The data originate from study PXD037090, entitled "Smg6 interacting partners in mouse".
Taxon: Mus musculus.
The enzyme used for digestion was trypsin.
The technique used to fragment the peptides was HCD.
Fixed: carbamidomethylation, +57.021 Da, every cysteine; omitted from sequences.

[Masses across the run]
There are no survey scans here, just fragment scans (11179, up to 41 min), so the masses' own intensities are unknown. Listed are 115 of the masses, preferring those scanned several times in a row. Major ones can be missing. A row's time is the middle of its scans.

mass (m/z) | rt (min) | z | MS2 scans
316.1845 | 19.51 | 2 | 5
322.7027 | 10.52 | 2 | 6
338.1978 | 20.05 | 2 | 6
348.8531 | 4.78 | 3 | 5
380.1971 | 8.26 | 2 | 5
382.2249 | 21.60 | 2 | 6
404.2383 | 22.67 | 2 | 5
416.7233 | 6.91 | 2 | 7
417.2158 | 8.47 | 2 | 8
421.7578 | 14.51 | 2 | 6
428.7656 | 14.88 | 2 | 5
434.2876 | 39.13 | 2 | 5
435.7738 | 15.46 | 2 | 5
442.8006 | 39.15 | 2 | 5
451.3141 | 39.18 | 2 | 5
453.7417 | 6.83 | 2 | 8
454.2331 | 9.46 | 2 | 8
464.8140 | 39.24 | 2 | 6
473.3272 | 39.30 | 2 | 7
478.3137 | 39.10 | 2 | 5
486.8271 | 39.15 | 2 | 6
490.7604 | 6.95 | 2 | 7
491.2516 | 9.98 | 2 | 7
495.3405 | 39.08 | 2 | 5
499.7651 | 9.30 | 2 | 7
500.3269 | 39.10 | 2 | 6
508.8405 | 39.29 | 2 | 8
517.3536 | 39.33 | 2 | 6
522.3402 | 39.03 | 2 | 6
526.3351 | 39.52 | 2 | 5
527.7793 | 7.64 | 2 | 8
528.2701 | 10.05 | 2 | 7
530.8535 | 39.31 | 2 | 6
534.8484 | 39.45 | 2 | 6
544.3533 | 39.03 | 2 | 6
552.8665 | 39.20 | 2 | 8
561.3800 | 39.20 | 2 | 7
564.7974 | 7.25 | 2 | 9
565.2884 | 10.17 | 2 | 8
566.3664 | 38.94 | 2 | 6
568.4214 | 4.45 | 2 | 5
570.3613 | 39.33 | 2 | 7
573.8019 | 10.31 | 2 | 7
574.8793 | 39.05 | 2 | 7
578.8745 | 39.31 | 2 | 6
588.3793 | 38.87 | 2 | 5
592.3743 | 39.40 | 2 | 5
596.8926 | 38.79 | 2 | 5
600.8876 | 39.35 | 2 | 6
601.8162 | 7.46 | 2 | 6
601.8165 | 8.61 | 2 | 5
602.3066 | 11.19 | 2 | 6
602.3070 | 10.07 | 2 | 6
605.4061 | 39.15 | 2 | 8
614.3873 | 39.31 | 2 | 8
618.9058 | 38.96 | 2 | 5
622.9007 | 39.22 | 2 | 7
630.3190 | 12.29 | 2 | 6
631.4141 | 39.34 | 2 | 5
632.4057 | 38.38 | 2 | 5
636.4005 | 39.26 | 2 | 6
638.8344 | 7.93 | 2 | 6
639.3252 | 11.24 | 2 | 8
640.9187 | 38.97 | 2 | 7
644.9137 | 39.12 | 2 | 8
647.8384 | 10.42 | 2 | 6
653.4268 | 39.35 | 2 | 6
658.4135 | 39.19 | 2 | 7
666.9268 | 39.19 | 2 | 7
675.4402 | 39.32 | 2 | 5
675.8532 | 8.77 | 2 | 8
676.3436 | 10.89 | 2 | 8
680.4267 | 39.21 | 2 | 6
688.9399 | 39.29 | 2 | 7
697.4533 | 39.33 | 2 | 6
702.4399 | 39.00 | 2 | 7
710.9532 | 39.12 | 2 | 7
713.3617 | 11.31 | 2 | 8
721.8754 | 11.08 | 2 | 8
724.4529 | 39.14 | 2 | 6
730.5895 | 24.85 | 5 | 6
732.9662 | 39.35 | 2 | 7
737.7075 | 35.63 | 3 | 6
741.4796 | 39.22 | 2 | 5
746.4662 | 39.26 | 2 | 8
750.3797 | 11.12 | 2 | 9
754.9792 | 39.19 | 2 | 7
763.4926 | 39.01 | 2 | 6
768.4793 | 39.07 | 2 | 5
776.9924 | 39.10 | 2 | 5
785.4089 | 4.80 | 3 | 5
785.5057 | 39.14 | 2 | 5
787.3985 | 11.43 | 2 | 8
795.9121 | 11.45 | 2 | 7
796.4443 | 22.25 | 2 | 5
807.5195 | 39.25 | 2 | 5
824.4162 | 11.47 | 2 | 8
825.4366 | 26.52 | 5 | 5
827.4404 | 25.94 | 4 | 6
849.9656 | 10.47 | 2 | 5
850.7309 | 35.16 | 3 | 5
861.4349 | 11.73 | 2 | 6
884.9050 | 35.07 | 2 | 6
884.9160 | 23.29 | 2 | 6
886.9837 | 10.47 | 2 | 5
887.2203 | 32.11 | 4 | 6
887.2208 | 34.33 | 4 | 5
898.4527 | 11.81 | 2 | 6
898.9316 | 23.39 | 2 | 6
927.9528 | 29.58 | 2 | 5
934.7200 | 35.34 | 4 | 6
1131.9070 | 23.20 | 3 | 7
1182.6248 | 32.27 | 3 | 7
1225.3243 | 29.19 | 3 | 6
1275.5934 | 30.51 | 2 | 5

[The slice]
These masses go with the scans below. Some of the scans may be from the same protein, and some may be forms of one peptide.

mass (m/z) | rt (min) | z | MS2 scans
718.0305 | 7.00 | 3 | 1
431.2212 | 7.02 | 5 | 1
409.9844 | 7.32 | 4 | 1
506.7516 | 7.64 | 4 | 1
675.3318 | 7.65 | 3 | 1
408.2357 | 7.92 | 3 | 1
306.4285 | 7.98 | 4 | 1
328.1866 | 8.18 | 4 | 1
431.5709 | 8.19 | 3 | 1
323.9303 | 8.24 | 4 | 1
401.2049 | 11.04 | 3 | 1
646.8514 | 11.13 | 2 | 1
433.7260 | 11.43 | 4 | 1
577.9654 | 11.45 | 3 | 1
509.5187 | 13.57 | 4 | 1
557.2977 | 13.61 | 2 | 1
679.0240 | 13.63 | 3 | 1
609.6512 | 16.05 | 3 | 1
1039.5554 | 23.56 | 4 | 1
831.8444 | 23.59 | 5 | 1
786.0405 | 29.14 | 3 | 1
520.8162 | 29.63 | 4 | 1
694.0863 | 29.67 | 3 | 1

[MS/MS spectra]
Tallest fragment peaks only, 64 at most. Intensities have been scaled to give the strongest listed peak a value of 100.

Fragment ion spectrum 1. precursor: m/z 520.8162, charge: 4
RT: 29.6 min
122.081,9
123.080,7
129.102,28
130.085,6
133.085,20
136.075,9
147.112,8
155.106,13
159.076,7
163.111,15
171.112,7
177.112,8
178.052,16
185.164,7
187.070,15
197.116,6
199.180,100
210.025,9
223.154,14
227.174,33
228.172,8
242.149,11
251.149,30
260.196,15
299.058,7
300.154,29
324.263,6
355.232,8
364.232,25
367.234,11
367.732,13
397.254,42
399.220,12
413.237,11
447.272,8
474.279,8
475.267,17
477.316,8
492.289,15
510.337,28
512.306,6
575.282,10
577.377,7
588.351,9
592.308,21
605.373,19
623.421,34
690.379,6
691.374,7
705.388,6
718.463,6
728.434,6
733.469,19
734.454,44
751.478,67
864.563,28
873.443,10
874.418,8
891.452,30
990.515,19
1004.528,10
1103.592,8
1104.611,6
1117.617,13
Peaks accounted for:
147.112: y1 +K
260.196: y2 +I
397.254: y3 +H
510.337: y4 +L
623.421: y5 +L
751.478: y6 +Q
864.563: y7 +I
728.434: y12^2
227.174: b2 +LL
413.237: b4 +GE
1117.617: b10
129.102: y1-H2O
130.085: y1-NH3
734.454: y6-NH3
367.732: y6-NH3^2
199.180: a2
159.076: internal-GE-CO
171.112: internal-LG
187.070: internal-GE
223.154: internal-LH-CO
228.172: internal-VK
242.149: internal-IQ
251.149: internal-LH
300.154: internal-LGE
355.232: internal-IQL
364.232: internal-LLH
399.220: internal-GEIV
477.316: internal-LLHI
492.289: internal-QLLH
136.075: Y immonium
Assignment: LLGEIVKYSNVIQLLHIK
Est. probability: 99%

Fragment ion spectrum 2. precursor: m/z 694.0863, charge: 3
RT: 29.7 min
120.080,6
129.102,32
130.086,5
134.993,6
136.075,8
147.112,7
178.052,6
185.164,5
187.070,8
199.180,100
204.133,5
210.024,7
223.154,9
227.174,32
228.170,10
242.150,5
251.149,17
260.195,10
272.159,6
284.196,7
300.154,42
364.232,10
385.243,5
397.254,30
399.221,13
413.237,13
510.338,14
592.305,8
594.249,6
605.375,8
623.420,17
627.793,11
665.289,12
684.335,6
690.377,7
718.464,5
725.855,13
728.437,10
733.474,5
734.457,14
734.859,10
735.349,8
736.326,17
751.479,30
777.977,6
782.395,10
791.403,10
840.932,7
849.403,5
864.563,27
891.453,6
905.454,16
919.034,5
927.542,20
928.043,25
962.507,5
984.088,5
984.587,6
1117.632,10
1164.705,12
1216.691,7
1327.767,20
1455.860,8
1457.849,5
The same neutral mass as scan 1, in a different charge state and at about the same time. Recurring here: scan 1's y1, y2, y3, y4, y5, y6, y7 and y12^2.
Peaks accounted for:
147.112: y1 +K
260.195: y2 +I
397.254: y3 +H
510.338: y4 +L
623.420: y5 +L
751.479: y6 +Q
864.563: y7 +I
1164.705: y10 +SNV
1327.767: y11 +Y
1455.860: y12 +K
728.437: y12^2
927.542: y16^2
984.088: y17^2 +L
227.174: b2 +LL
284.196: b3 +G
413.237: b4 +E
1216.691: b11
129.102: y1-H2O
130.086: y1-NH3
734.457: y6-NH3
919.034: y16-NH3^2
199.180: a2
385.243: a4
187.070: internal-GE
223.154: internal-LH-CO
228.170: internal-VK
242.150: internal-IQ
251.149: internal-LH
300.154: internal-LGE
364.232: internal-LLH
399.221: internal-GEIV
136.075: Y immonium
928.043: y16^2 iso1
984.587: y17^2 iso1
Assignment: LLGEIVKYSNVIQLLHIK
Est. probability: 99%

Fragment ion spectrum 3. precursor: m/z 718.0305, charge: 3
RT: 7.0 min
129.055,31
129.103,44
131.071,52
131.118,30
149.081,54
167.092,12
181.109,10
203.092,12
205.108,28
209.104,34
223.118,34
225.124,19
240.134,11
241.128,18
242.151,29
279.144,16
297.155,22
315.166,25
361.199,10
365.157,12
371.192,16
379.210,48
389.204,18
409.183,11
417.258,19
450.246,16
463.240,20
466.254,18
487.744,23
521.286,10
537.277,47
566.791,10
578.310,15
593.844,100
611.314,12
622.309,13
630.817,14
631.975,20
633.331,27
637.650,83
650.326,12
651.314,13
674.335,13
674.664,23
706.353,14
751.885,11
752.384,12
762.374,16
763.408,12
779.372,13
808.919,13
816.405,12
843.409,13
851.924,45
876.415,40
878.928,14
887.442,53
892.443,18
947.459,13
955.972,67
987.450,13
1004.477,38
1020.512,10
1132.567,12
Peaks accounted for:
417.258: y3 +NRK
633.331: y5 +SE
762.374: y6 +E
876.415: y7 +N
1004.477: y8 +Q
1132.567: y9 +K
566.791: y9^2
630.817: y10^2 +Q
751.885: y12^2 +LE
816.405: y13^2 +E
851.924: y14^2 +A
887.442: y15^2 +A
955.972: y16^2 +H
637.650: y16^3
242.151: b2 +LQ
379.210: b3 +H
450.246: b4 +A
521.286: b5 +A
650.326: b6 +E
763.408: b7 +L
1020.512: b9 +EQ
129.103: y1-H2O
987.450: y8-NH3
622.309: y10-NH3^2
843.409: y14-NH3^2
878.928: y15-NH3^2
947.459: y16-NH3^2
225.124: b2-NH3
361.199: b3-H2O
371.192: internal-LEQ
409.183: internal-HAAE
752.384: y12^2 iso1
Assignment: LQHAAELEQKQNESENRK
Est. probability: 99%

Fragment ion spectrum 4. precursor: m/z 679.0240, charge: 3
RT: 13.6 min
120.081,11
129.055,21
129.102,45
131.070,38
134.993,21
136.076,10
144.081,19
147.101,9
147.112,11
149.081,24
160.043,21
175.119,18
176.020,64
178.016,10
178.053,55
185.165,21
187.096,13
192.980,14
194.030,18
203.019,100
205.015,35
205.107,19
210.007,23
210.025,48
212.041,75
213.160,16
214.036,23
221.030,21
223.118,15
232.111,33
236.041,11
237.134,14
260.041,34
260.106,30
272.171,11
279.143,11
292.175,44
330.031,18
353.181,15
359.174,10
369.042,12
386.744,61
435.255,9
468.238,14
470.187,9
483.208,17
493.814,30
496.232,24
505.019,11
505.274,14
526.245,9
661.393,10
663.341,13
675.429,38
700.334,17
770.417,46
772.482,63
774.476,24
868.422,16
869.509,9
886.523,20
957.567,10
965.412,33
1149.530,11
Peaks accounted for:
175.119: y1 +R
675.429: y5
772.482: y6 +P
386.744: y6^2
886.523: y7 +N
957.567: y8 +A
770.417: y14^2
260.106: b2 +CV
359.174: b3 +V
496.232: b4 +H
965.412: b9
483.208: b9^2
1149.530: b11 +LA
435.255: y7-NH3^2
232.111: a2
468.238: a4
470.187: internal-PEAGD
120.081: F immonium
Assignment: CVVHPEAGDLANPPKKFR
Est. probability: 99%

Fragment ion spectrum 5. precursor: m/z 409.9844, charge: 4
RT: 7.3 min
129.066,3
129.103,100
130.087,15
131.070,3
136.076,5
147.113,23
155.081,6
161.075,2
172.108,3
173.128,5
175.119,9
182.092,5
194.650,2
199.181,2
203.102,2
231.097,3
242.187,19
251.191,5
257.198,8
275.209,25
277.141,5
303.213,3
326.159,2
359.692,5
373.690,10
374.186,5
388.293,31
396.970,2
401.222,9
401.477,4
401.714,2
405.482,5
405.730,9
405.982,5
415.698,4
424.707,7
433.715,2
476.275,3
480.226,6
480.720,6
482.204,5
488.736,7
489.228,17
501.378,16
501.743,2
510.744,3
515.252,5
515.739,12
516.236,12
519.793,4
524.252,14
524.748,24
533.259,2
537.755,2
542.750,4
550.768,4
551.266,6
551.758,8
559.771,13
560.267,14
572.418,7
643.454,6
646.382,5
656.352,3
Peaks accounted for:
147.113: y1 +K
275.209: y2 +K
388.293: y3 +L
194.650: y3^2
501.378: y4 +L
251.191: y4^2
572.418: y5 +A
643.454: y6 +A
533.259: b10^2
129.103: y1-H2O
130.087: y1-NH3
257.198: y2-H2O
182.092: b2-H2O
373.690: b7-H2O^2
374.186: b7-NH3^2
424.707: b8-NH3^2
488.736: b9-H2O^2
489.228: b9-NH3^2
524.252: b10-H2O^2
524.748: b10-NH3^2
559.771: b11-H2O^2
560.267: b11-NH3^2
172.108: a2
405.482: precursor-H2O^4
405.730: precursor-NH3^4
203.102: internal-TE-CO
231.097: internal-TE
242.187: internal-LK
482.204: internal-NHTE
405.982: precursor-NH3^4 iso1
Assignment: QAKQGNHTEAALLKK
Est. probability: 90%

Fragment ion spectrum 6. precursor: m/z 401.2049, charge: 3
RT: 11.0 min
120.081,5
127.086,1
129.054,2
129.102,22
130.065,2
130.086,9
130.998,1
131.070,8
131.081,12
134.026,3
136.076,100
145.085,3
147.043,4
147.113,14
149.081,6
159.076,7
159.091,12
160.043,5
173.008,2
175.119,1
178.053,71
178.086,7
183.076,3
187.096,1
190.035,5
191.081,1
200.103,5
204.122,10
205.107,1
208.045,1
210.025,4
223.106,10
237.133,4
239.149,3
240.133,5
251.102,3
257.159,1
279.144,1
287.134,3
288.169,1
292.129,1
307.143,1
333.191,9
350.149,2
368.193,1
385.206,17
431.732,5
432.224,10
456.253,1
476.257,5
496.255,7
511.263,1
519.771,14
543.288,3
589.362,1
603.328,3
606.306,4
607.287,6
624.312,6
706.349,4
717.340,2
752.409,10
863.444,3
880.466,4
Peaks accounted for:
147.113: y1 +K
333.191: y2 +W
496.255: y3 +Y
624.312: y4 +Q
752.409: y5 +K
880.466: y6 +Q
476.257: y7^2 +A
519.771: y8^2 +S
251.102: b2 +YS
706.349: b6
129.102: y1-H2O
130.086: y1-NH3
606.306: y4-H2O
607.287: y4-NH3
368.193: y5-NH3^2
863.444: y6-NH3
432.224: y6-NH3^2
511.263: y8-NH3^2
223.106: a2
131.081: internal-SA-CO
159.076: internal-SA
200.103: internal-AQ
257.159: internal-QK
287.134: internal-SAQ
292.129: internal-QY
350.149: internal-YW
456.253: internal-AQKQ
136.076: Y immonium
159.091: W immonium
Assignment: YSAQKQYWK
Est. probability: 99%

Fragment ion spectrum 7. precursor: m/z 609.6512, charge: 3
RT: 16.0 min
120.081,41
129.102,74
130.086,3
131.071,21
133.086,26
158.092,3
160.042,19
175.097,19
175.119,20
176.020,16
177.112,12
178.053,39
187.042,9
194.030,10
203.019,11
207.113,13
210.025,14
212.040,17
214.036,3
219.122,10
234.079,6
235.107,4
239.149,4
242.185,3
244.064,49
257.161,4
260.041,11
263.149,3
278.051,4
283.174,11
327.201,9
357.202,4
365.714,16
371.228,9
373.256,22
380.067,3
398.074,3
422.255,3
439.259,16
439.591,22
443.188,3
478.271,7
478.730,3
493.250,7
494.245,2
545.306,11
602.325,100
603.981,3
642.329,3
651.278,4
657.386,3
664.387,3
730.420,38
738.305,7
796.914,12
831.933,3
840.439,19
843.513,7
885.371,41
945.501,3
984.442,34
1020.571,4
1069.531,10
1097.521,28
Peaks accounted for:
175.119: y1 +R
373.256: y3 +VV
545.306: y5 +GD
602.325: y6 +G
730.420: y7 +K
365.714: y7^2
422.255: y8^2 +L
840.439: y15^2
235.107: b2 +FS
885.371: b7
443.188: b7^2
984.442: b8 +V
1097.521: b9 +L
158.092: y1-NH3
257.161: y2-NH3
357.202: y7-NH3^2
831.933: y15-NH3^2
207.113: a2
1069.531: a9
603.981: precursor-NH3^3
242.185: internal-LK
120.081: F immonium
Assignment: FSSYREDVLKGGDVVR
Est. probability: 99%

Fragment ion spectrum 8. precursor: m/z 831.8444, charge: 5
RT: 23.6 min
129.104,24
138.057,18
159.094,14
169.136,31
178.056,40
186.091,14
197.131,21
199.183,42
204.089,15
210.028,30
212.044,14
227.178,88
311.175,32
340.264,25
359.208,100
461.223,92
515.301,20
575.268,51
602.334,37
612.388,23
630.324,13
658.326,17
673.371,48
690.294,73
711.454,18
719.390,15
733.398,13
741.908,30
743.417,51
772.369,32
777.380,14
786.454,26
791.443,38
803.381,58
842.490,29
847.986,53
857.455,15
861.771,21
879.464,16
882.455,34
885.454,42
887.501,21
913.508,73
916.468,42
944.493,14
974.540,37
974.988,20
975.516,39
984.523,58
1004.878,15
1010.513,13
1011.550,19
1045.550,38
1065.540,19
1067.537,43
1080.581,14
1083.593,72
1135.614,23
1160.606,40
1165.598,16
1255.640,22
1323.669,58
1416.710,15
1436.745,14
Peaks accounted for:
461.223: y4
575.268: y5 +N
690.294: y6 +D
803.381: y7 +L
916.468: y8 +L
777.380: y14^2
882.455: y16^2 +PL
974.988: y18^2 +GQ
1010.513: y19^2 +A
1067.537: y20^2 +N
1165.598: y22^2 +PV
658.326: b6
772.369: b7 +N
885.454: b8 +I
984.523: b9 +V
1083.593: b10 +V
1255.640: b12 +GD
741.908: b14^2 +KV
791.443: b15^2 +V
847.986: b16^2 +L
913.508: b17^2 +M
1080.581: b31^3
129.104: y1-H2O
733.398: b14-NH3^2
630.324: a6
857.455: a8
169.136: internal-PV-CO
186.091: internal-NA
197.131: internal-PV
199.183: internal-LL-CO
227.178: internal-LL
311.175: internal-PVN
Assignment: LRSEGDNIVVGDKVVLMPVNAGQPLHASNVELLDNPGCK
Est. probability: 90%

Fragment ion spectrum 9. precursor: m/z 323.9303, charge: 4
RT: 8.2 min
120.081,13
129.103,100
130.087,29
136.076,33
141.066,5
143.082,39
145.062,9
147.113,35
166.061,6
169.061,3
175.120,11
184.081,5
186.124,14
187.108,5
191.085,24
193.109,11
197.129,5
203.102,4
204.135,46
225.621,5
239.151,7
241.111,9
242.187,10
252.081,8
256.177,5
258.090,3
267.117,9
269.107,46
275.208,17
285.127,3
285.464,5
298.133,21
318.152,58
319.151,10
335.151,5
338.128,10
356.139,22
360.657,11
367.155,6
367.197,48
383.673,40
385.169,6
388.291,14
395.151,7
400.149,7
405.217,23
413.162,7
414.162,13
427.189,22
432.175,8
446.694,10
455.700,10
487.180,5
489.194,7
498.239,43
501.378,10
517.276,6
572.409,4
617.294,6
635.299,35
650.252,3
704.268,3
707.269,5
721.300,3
Compared with scan 5, this peptide measures about 344.22 Da lighter. The peaks in common include scan 5's y1, y2, y3, y4 and y5.
Peaks accounted for:
147.113: y1 +K
275.208: y2 +K
388.291: y3 +L
501.378: y4 +L
572.409: y5 +A
169.061: b2 +[Gln->pyro-Glu]-QG
650.252: b6
721.300: b7 +A
129.103: y1-H2O
130.087: y1-NH3
704.268: b7-NH3
141.066: a2
Assignment: [Gln->pyro-Glu]-QGNHTEAALLKK
Est. probability: 90%

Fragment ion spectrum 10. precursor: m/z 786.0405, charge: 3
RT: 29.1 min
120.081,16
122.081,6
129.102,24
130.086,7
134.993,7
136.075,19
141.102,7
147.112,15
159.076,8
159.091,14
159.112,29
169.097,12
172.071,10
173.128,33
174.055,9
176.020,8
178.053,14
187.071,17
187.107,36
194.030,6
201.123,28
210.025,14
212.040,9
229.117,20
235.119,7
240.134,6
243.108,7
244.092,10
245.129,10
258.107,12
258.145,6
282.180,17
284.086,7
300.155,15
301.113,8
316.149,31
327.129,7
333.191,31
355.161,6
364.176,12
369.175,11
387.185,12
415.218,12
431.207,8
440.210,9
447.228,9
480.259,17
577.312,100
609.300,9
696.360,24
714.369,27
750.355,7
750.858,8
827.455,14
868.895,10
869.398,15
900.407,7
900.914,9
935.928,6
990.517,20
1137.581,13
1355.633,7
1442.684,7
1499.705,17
Peaks accounted for:
147.112: y1 +K
333.191: y2 +W
480.259: y3 +F
577.312: y4 +P
714.369: y5 +H
827.455: y6 +I
990.517: y7 +Y
1137.581: y8 +F
1442.684: y10 +SW[Dioxidation]
1499.705: y11 +G
750.355: y11^2
900.407: y14^2 +GNE
935.928: y15^2 +A
187.107: b2 +VS
415.218: b4 +LD
129.102: y1-H2O
130.086: y1-NH3
169.097: b2-H2O
282.180: b3-H2O
159.112: a2
159.076: internal-DA-CO
172.071: internal-GN
173.128: internal-SL-CO
187.071: internal-DA
201.123: internal-SL
229.117: internal-LD
235.119: internal-HP
243.108: internal-AGN
244.092: internal-NE
245.129: internal-PF
258.107: internal-DAA
300.155: internal-LDA
301.113: internal-GNE
316.149: internal-SLD
387.185: internal-SLDA
431.207: internal-PFW
120.081: F immonium
136.075: Y immonium
159.091: W immonium
750.858: y11^2 iso1
900.914: y14^2 iso1
Assignment: VSLDAAGNEGSW[Dioxidation]FYIHPFWK
Est. probability: 90%

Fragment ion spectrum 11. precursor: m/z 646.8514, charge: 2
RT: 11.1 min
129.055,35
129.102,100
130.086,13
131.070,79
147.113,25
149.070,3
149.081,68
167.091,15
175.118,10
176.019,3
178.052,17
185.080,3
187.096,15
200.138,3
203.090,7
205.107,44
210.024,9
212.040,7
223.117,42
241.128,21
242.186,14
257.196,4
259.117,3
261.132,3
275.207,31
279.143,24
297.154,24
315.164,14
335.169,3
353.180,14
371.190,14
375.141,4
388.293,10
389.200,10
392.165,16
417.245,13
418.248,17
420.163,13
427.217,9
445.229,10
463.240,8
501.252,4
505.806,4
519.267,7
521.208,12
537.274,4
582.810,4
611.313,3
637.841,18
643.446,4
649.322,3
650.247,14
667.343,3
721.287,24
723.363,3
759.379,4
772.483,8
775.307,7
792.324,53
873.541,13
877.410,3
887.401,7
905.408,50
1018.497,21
The same neutral mass as scan 9, at another charge, but 3 min later. Shared peaks include that scan's b6, b7, y1, y2 and y3.
Peaks accounted for:
147.113: y1 +K
275.207: y2 +K
388.293: y3 +L
643.446: y6 +AAL
772.483: y7 +E
873.541: y8 +T
505.806: y9^2 +H
420.163: b4
521.208: b5 +T
650.247: b6 +E
721.287: b7 +A
792.324: b8 +A
905.408: b9 +L
1018.497: b10 +L
129.102: y1-H2O
130.086: y1-NH3
257.196: y2-H2O
775.307: b8-NH3
887.401: b9-H2O
392.165: a4
877.410: a9
637.841: precursor-H2O^2
Assignment: [Gln->pyro-Glu]-QGNHTEAALLKK
Est. probability: 99%

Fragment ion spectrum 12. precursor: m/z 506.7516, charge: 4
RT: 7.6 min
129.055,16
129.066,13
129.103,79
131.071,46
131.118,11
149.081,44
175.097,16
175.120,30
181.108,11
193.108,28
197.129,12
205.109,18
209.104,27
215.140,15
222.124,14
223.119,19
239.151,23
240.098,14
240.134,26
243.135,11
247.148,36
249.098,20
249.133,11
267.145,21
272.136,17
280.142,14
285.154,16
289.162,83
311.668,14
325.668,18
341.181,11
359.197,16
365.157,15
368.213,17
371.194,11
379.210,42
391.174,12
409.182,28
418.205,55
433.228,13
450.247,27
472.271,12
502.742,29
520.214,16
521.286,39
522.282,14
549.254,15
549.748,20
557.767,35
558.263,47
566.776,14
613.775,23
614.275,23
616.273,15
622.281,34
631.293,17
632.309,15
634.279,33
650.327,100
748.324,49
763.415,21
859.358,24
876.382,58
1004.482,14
Against scan 3, the neutral mass is about 128.09 Da lighter. Shared peaks include scan 3's b3, b4, b5, b6 and b7. Shifted by that mass: that scan's y3 to 289.162 (y2 here), y6 to 634.279 (y5 here), y7 to 748.324 (y6 here), y8 to 876.382 (y7 here), y9 to 1004.482 (y8 here).
Peaks accounted for:
175.120: y1 +R
289.162: y2 +N
418.205: y3 +E
634.279: y5 +ES
748.324: y6 +N
876.382: y7 +Q
1004.482: y8 +K
502.742: y8^2
566.776: y9^2 +Q
631.293: y10^2 +E
379.210: b3 +LQH
450.247: b4 +A
521.286: b5 +A
650.327: b6 +E
325.668: b6^2
763.415: b7 +L
272.136: y2-NH3
616.273: y5-H2O
859.358: y7-NH3
557.767: y9-H2O^2
558.263: y9-NH3^2
181.108: internal-HA-CO
209.104: internal-HA
215.140: internal-EL-CO
243.135: internal-EL
280.142: internal-HAA
371.194: internal-LEQ
409.182: internal-HAAE
Assignment: LQHAAELEQKQNESENR
Est. probability: 99%

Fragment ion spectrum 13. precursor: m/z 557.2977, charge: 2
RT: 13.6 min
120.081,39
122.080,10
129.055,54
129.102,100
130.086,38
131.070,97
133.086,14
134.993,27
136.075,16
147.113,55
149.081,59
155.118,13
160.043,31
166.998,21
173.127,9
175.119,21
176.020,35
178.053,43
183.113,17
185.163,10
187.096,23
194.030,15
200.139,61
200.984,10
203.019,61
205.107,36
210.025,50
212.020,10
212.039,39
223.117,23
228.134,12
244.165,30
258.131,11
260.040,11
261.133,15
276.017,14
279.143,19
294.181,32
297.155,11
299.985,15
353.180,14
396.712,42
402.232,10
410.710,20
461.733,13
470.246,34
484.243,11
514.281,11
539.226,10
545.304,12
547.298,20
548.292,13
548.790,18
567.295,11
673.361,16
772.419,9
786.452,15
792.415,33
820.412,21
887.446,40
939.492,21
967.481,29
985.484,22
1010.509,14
Peaks accounted for:
147.113: y1 +K
294.181: y2 +F
567.295: y4 +CL
985.484: y7 +FRD
547.298: b4
820.412: b6 +CL
410.710: b6^2
967.481: b7 +F
484.243: b7^2
129.102: y1-H2O
130.086: y1-NH3
792.415: a6
939.492: a7
548.292: precursor-H2O^2
120.081: F immonium
548.790: precursor-H2O^2 iso1
Assignment: KFRDCLFK
Est. probability: 95%

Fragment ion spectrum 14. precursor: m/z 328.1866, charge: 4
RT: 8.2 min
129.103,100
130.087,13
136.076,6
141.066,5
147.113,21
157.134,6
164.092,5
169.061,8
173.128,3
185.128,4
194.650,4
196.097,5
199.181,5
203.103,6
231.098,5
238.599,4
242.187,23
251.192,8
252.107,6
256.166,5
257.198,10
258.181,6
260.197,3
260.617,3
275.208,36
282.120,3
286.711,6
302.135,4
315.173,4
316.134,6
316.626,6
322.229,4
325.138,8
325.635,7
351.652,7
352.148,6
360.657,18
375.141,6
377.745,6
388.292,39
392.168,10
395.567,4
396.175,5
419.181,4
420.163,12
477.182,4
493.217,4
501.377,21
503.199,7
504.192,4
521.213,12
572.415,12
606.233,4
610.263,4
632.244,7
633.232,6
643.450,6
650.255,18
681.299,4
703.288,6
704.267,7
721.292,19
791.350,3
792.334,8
Relative to scan 9, this peptide measures about 17.03 Da heavier. Recurring here: that scan's y1, y2, y3, y4 and y5.
Peaks accounted for:
147.113: y1 +K
275.208: y2 +K
388.292: y3 +L
194.650: y3^2
501.377: y4 +L
251.192: y4^2
572.415: y5 +A
286.711: y5^2
643.450: y6 +A
322.229: y6^2
129.103: y1-H2O
130.087: y1-NH3
257.198: y2-H2O
258.181: y2-NH3
377.745: y7-H2O^2
169.061: b2-NH3
282.120: b3-H2O
419.181: b4-H2O
420.163: b4-NH3
521.213: b5-NH3
260.617: b5-H2O^2
650.255: b6-NH3
325.138: b6-H2O^2
721.292: b7-NH3
360.657: b7-H2O^2
791.350: b8-H2O
792.334: b8-NH3
396.175: b8-H2O^2
157.134: internal-AL-CO
185.128: internal-AL
203.103: internal-TE-CO
231.098: internal-TE
242.187: internal-LK
252.107: internal-NH
256.166: internal-AAL
302.135: internal-TEA
Assignment: QGNHTEAALLKK
Est. probability: 99%

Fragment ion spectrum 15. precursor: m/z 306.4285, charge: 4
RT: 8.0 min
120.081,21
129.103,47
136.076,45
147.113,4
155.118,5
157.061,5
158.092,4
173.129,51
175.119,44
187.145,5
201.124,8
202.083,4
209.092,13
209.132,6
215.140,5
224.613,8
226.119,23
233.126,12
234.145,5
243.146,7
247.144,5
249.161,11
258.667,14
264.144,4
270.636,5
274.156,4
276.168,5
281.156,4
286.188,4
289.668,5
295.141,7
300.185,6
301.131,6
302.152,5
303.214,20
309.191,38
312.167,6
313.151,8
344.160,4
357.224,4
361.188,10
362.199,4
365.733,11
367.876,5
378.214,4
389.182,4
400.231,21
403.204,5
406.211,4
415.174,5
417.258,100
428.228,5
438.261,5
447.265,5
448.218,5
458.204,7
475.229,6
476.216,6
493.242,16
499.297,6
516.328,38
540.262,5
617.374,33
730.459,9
Peaks accounted for:
175.119: y1 +R
303.214: y2 +K
417.258: y3 +N
209.132: y3^2
516.328: y4 +V
258.667: y4^2
617.374: y5 +T
309.191: y5^2
730.459: y6 +L
365.733: y6^2
447.265: y7^2 +Y
202.083: b2 +SN
493.242: b4 +KY
158.092: y1-NH3
286.188: y2-NH3
400.231: y3-NH3
499.297: y4-NH3
300.185: y5-H2O^2
438.261: y7-H2O^2
312.167: b3-H2O
313.151: b3-NH3
475.229: b4-H2O
476.216: b4-NH3
173.129: internal-TV-CO
187.145: internal-LT-CO
201.124: internal-TV
215.140: internal-LT
243.146: internal-NK
406.211: internal-NKY
136.076: Y immonium
Assignment: SNKYLTVNKR
Est. probability: 99%

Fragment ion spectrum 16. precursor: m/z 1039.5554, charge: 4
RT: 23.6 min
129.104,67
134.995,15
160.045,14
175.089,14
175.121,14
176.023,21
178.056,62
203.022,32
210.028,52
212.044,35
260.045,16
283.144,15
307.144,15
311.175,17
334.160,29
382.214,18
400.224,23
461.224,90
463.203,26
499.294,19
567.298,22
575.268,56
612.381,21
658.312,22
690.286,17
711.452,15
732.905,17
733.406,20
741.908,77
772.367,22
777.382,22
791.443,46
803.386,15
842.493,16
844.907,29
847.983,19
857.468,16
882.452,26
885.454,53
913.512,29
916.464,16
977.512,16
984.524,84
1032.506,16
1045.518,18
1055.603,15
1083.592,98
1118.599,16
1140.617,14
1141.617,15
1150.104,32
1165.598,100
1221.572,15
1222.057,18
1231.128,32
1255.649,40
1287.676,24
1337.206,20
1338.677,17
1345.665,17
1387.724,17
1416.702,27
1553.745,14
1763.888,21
The same neutral mass as scan 8, at another charge and at about the same time. Recurring here: scan 8's y4, y5, y6, y7, y8, y14^2, y16^2 and y22^2.
Peaks accounted for:
307.144: y2 +CK
461.224: y4 +PG
575.268: y5 +N
690.286: y6 +D
803.386: y7 +L
916.464: y8 +L
1045.518: y9 +E
1345.665: y12 +SNV
1416.702: y13 +A
1553.745: y14 +H
777.382: y14^2
1763.888: y16 +PL
882.452: y16^2
1165.598: y22^2
1231.128: y23^2 +M
1287.676: y24^2 +L
1337.206: y25^2 +V
658.312: b6
772.367: b7 +N
885.454: b8 +I
984.524: b9 +V
1083.592: b10 +V
1140.617: b11 +G
1255.649: b12 +D
741.908: b14^2 +KV
791.443: b15^2 +V
847.983: b16^2 +L
913.512: b17^2 +M
129.104: y1-H2O
732.905: b14-H2O^2
733.406: b14-NH3^2
1055.603: a10
283.144: internal-GQP
311.175: internal-PVN
382.214: internal-PVNA
400.224: internal-VGDK
567.298: internal-PVNAGQ
1141.617: b11 iso1
Assignment: LRSEGDNIVVGDKVVLMPVNAGQPLHASNVELLDNPGCK
Est. probability: 90%

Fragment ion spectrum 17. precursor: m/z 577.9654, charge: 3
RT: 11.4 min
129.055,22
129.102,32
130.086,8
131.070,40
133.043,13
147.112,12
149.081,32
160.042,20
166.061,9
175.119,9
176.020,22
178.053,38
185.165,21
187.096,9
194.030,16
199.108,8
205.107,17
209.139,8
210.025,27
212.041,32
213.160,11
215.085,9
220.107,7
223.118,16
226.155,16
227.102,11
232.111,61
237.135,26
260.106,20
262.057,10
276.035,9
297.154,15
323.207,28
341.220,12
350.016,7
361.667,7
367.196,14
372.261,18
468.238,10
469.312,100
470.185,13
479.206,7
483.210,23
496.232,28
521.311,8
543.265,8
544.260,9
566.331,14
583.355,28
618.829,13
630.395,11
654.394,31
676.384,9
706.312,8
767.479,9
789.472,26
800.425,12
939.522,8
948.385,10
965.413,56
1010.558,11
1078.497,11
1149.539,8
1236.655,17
Against scan 4, the neutral mass is about 303.18 Da lighter. Recurring here: scan 4's b2, b4, b9, b9^2 and b11. Shifted by that mass, divided by the ion's charge: scan 4's y5 to 372.261 (y3 here), y6 to 469.312 (y4 here), y7 to 583.355 (y5 here), y8 to 654.394 (y6 here), y14^2 to 618.829 (y12^2 here).
Peaks accounted for:
147.112: y1 +K
372.261: y3 +PK
469.312: y4 +P
583.355: y5 +N
654.394: y6 +A
767.479: y7 +L
939.522: y9 +GD
1010.558: y10 +A
1236.655: y12 +PE
618.829: y12^2
260.106: b2 +CV
496.232: b4 +VH
361.667: b6^2 +PE
965.413: b9 +AGD
483.210: b9^2
1078.497: b10 +L
1149.539: b11 +A
129.102: y1-H2O
130.086: y1-NH3
566.331: y5-NH3
133.043: a1
232.111: a2
468.238: a4
199.108: internal-PE-CO
209.139: internal-VH-CO
226.155: internal-PK
227.102: internal-PE
237.135: internal-VH
323.207: internal-PPK
470.185: internal-PEAGD
Assignment: CVVHPEAGDLANPPKK
Est. probability: 99%

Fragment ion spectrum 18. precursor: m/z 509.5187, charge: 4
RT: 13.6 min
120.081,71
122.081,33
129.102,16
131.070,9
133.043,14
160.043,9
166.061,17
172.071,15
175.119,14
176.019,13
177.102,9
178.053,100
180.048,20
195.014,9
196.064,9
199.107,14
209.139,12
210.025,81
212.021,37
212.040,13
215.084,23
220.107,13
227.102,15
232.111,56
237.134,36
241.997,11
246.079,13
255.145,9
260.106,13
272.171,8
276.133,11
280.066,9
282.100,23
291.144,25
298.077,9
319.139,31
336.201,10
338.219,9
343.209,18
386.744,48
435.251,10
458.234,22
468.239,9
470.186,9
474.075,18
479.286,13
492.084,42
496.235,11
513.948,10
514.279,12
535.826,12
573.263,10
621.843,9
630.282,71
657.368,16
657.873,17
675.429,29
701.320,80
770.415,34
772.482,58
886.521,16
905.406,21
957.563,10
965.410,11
Same neutral mass as scan 4, at another charge and at about the same time. Shared peaks include that scan's b9, y1, y5, y6, y6^2, y7, y8 and y14^2.
Peaks accounted for:
175.119: y1 +R
675.429: y5
338.219: y5^2
772.482: y6 +P
386.744: y6^2
886.521: y7 +N
957.563: y8 +A
479.286: y8^2
535.826: y9^2 +L
621.843: y11^2 +GD
657.368: y12^2 +A
770.415: y14^2 +PE
513.948: y14^3
260.106: b2 +CV
496.235: b4 +VH
965.410: b9
435.251: y7-NH3^2
133.043: a1
232.111: a2
468.239: a4
336.201: internal-VVH
470.186: internal-PEAGD
120.081: F immonium
514.279: y14^3 iso1
657.873: y12^2 iso1
Assignment: CVVHPEAGDLANPPKKFR
Est. probability: 99%

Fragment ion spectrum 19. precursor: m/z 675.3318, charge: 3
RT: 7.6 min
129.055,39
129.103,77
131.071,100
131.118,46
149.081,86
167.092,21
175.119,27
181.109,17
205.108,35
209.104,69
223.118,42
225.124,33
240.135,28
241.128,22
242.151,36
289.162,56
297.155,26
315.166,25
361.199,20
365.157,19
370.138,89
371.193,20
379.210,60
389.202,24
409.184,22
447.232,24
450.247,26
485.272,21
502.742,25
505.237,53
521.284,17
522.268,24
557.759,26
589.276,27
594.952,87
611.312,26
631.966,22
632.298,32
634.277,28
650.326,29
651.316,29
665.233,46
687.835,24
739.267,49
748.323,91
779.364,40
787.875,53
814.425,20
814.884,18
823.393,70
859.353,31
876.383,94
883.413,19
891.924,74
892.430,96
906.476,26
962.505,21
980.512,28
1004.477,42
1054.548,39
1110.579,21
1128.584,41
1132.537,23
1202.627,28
Same neutral mass as scan 12, in a different charge state and at about the same time. The peaks in common include that scan's b6, y1, y2, y5, y6, y7, y8 and y8^2.
Peaks accounted for:
175.119: y1 +R
289.162: y2 +N
505.237: y4 +SE
634.277: y5 +E
748.323: y6 +N
876.383: y7 +Q
1004.477: y8 +K
502.742: y8^2
1132.537: y9 +Q
687.835: y11^2 +LE
787.875: y13^2 +AE
823.393: y14^2 +A
891.924: y15^2 +H
594.952: y15^3
242.151: b2 +LQ
379.210: b3 +H
450.247: b4 +A
521.284: b5 +A
650.326: b6 +E
859.353: y7-NH3
779.364: y13-NH3^2
814.884: y14-NH3^2
883.413: y15-NH3^2
225.124: b2-NH3
361.199: b3-H2O
181.109: internal-HA-CO
209.104: internal-HA
371.193: internal-LEQ
409.184: internal-HAAE
892.430: y15^2 iso1
Assignment: LQHAAELEQKQNESENR
Est. probability: 99%

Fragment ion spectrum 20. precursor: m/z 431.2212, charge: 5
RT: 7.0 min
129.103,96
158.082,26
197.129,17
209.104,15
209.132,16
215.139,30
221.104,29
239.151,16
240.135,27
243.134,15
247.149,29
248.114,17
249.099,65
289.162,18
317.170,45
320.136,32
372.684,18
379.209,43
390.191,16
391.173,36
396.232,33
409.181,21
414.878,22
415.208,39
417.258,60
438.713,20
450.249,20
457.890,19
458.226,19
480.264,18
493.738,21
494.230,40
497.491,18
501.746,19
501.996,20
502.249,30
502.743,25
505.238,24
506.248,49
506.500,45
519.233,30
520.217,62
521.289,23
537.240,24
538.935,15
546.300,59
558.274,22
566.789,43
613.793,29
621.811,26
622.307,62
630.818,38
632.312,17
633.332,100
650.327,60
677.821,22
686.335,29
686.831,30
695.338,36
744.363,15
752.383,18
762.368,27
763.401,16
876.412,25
Same neutral mass as scan 3, at another charge and at about the same time. Shared peaks include scan 3's b5, b6, y3, y5, y6, y7, y9^2 and y10^2.
Peaks accounted for:
417.258: y3 +NRK
209.132: y3^2
546.300: y4 +E
633.332: y5 +S
317.170: y5^2
762.368: y6 +E
876.412: y7 +N
438.713: y7^2
502.743: y8^2 +Q
566.789: y9^2 +K
630.818: y10^2 +Q
695.338: y11^2 +E
379.209: b3 +LQH
450.249: b4 +A
521.289: b5 +A
650.327: b6 +E
129.103: y1-H2O
744.363: y6-H2O
372.684: y6-H2O^2
493.738: y8-H2O^2
494.230: y8-NH3^2
558.274: y9-NH3^2
621.811: y10-H2O^2
622.307: y10-NH3^2
686.335: y11-H2O^2
686.831: y11-NH3^2
632.312: b6-H2O
502.249: b9-NH3^2
209.104: internal-HA
215.139: internal-EL-CO
243.134: internal-EL
409.181: internal-HAAE
Assignment: LQHAAELEQKQNESENRK
Est. probability: 99%

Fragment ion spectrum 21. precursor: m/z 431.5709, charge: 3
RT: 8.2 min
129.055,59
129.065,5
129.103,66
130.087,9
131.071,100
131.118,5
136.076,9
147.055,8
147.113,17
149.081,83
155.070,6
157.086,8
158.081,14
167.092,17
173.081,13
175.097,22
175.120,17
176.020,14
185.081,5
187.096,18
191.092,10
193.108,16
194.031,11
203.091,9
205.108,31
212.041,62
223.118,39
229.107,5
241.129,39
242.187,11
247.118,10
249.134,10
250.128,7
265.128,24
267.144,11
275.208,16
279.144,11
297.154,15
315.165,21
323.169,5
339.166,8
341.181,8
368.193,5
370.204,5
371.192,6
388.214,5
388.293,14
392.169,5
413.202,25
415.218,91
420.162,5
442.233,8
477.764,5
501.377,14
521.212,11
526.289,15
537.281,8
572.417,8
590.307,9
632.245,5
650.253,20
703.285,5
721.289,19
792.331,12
The same neutral mass as scan 9, in a different charge state and at about the same time. The peaks in common include scan 9's b6, b7, y1, y2, y3, y4 and y5.
Peaks accounted for:
147.113: y1 +K
275.208: y2 +K
388.293: y3 +L
501.377: y4 +L
572.417: y5 +A
420.162: b4
521.212: b5 +T
650.253: b6 +E
721.289: b7 +A
792.331: b8 +A
129.103: y1-H2O
130.087: y1-NH3
632.245: b6-H2O
703.285: b7-H2O
392.169: a4
Assignment: [Gln->pyro-Glu]-QGNHTEAALLKK
Est. probability: 90%

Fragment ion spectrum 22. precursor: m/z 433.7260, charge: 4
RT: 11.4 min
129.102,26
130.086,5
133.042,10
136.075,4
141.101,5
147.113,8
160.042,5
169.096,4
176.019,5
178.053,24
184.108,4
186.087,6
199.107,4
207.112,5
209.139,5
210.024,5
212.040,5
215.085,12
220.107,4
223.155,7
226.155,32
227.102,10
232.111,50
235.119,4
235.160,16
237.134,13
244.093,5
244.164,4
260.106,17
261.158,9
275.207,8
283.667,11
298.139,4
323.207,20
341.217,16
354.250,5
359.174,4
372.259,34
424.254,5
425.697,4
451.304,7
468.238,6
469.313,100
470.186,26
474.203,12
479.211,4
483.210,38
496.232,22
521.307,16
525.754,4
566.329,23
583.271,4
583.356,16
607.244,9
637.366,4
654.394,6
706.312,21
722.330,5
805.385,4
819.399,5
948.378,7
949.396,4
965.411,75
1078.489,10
Same neutral mass as scan 17, at another charge and at about the same time. Shared peaks include that scan's b9, b9^2, b10, y1, y3, y4, y5 and y6.
Peaks accounted for:
147.113: y1 +K
275.207: y2 +K
372.259: y3 +P
469.313: y4 +P
235.160: y4^2
583.356: y5 +N
654.394: y6 +A
260.106: b2 +CV
359.174: b3 +V
496.232: b4 +H
722.330: b6 +PE
425.697: b8^2 +AG
965.411: b9 +D
483.210: b9^2
1078.489: b10 +L
129.102: y1-H2O
130.086: y1-NH3
354.250: y3-H2O
451.304: y4-H2O
566.329: y5-NH3
283.667: y5-NH3^2
637.366: y6-NH3
474.203: b9-H2O^2
133.042: a1
232.111: a2
468.238: a4
186.087: internal-AN
199.107: internal-PE-CO
209.139: internal-VH-CO
226.155: internal-PK
227.102: internal-PE
235.119: internal-HP
237.134: internal-VH
244.093: internal-AGD
298.139: internal-PEA
323.207: internal-PPK
470.186: internal-PEAGD
583.271: internal-PEAGDL
Assignment: CVVHPEAGDLANPPKK
Est. probability: 99%

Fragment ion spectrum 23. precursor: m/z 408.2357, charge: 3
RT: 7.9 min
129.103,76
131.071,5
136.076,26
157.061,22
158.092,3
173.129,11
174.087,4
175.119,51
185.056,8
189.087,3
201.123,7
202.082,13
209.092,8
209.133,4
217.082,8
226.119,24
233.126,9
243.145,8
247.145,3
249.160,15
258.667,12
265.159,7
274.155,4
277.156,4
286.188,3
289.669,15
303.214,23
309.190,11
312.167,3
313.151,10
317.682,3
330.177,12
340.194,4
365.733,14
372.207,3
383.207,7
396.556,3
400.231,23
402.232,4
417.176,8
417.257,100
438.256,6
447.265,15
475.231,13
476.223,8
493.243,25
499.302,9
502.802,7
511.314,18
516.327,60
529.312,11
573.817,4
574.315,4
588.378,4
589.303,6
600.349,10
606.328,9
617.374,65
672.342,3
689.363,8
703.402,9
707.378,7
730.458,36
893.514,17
The same neutral mass as scan 15, at another charge and at about the same time. The peaks in common include scan 15's y3^2, y4, y4^2, y5, y5^2, y6, y6^2 and y7^2.
Peaks accounted for:
175.119: y1 +R
303.214: y2 +K
417.257: y3 +N
209.133: y3^2
516.327: y4 +V
258.667: y4^2
617.374: y5 +T
309.190: y5^2
730.458: y6 +L
365.733: y6^2
893.514: y7 +Y
447.265: y7^2
511.314: y8^2 +K
202.082: b2 +SN
330.177: b3 +K
493.243: b4 +Y
606.328: b5 +L
707.378: b6 +T
158.092: y1-NH3
286.188: y2-NH3
400.231: y3-NH3
499.302: y4-NH3
600.349: y5-NH3
438.256: y7-H2O^2
502.802: y8-NH3^2
185.056: b2-NH3
312.167: b3-H2O
313.151: b3-NH3
475.231: b4-H2O
589.303: b5-NH3
689.363: b6-H2O
174.087: a2
402.232: precursor-H2O^3
173.129: internal-TV-CO
201.123: internal-TV
243.145: internal-NK
249.160: internal-YL-CO
277.156: internal-YL
136.076: Y immonium
Assignment: SNKYLTVNKR
Est. probability: 99%

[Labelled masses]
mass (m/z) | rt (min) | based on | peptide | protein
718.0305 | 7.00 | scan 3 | LQHAAELEQKQNESENRK | Itpr2
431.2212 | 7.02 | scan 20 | LQHAAELEQKQNESENRK | Itpr2
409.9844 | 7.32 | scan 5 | QAKQGNHTEAALLKK | Itpr2
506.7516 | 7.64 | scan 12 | LQHAAELEQKQNESENR | Itpr2
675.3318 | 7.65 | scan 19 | LQHAAELEQKQNESENR | Itpr2
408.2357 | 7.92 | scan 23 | SNKYLTVNKR | Itpr2 (or a close relative)
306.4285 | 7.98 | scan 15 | SNKYLTVNKR | Itpr2 (or a close relative)
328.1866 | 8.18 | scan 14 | QGNHTEAALLKK | Itpr2
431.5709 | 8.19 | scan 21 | [Gln->pyro-Glu]-QGNHTEAALLKK | Itpr2
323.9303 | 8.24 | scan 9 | [Gln->pyro-Glu]-QGNHTEAALLKK | Itpr2
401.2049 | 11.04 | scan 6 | YSAQKQYWK | Itpr2 (or a close relative)
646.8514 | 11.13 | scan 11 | [Gln->pyro-Glu]-QGNHTEAALLKK | Itpr2
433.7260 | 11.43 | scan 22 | CVVHPEAGDLANPPKK | Itpr2
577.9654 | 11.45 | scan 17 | CVVHPEAGDLANPPKK | Itpr2
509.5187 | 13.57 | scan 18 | CVVHPEAGDLANPPKKFR | Itpr2
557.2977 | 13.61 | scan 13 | KFRDCLFK | Itpr2 (or a close relative)
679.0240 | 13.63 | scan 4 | CVVHPEAGDLANPPKKFR | Itpr2
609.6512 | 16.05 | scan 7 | FSSYREDVLKGGDVVR | Itpr2
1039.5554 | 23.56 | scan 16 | LRSEGDNIVVGDKVVLMPVNAGQPLHASNVELLDNPGCK | Itpr2
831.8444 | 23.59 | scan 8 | LRSEGDNIVVGDKVVLMPVNAGQPLHASNVELLDNPGCK | Itpr2
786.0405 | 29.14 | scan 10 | VSLDAAGNEGSW[Dioxidation]FYIHPFWK | Itpr2
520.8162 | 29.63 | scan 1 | LLGEIVKYSNVIQLLHIK | Itpr2
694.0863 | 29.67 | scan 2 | LLGEIVKYSNVIQLLHIK | Itpr2

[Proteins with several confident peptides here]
- Scans 1, 2, 3, 4, 5, 6, 7, 8, 9, 10, 11, 12, 13, 14, 15, 16, 17, 18, 19, 20, 21, 22 and 23: 13 peptides of Inositol 1,4,5-trisphosphate-gated calcium channel ITPR2 (Itpr2, Q9Z329). These scans cover residues 37-59, 66-74, 77-137, 149-207 and 226-241 of its 2701 residues. 3 of the peptides could also come from a close relative.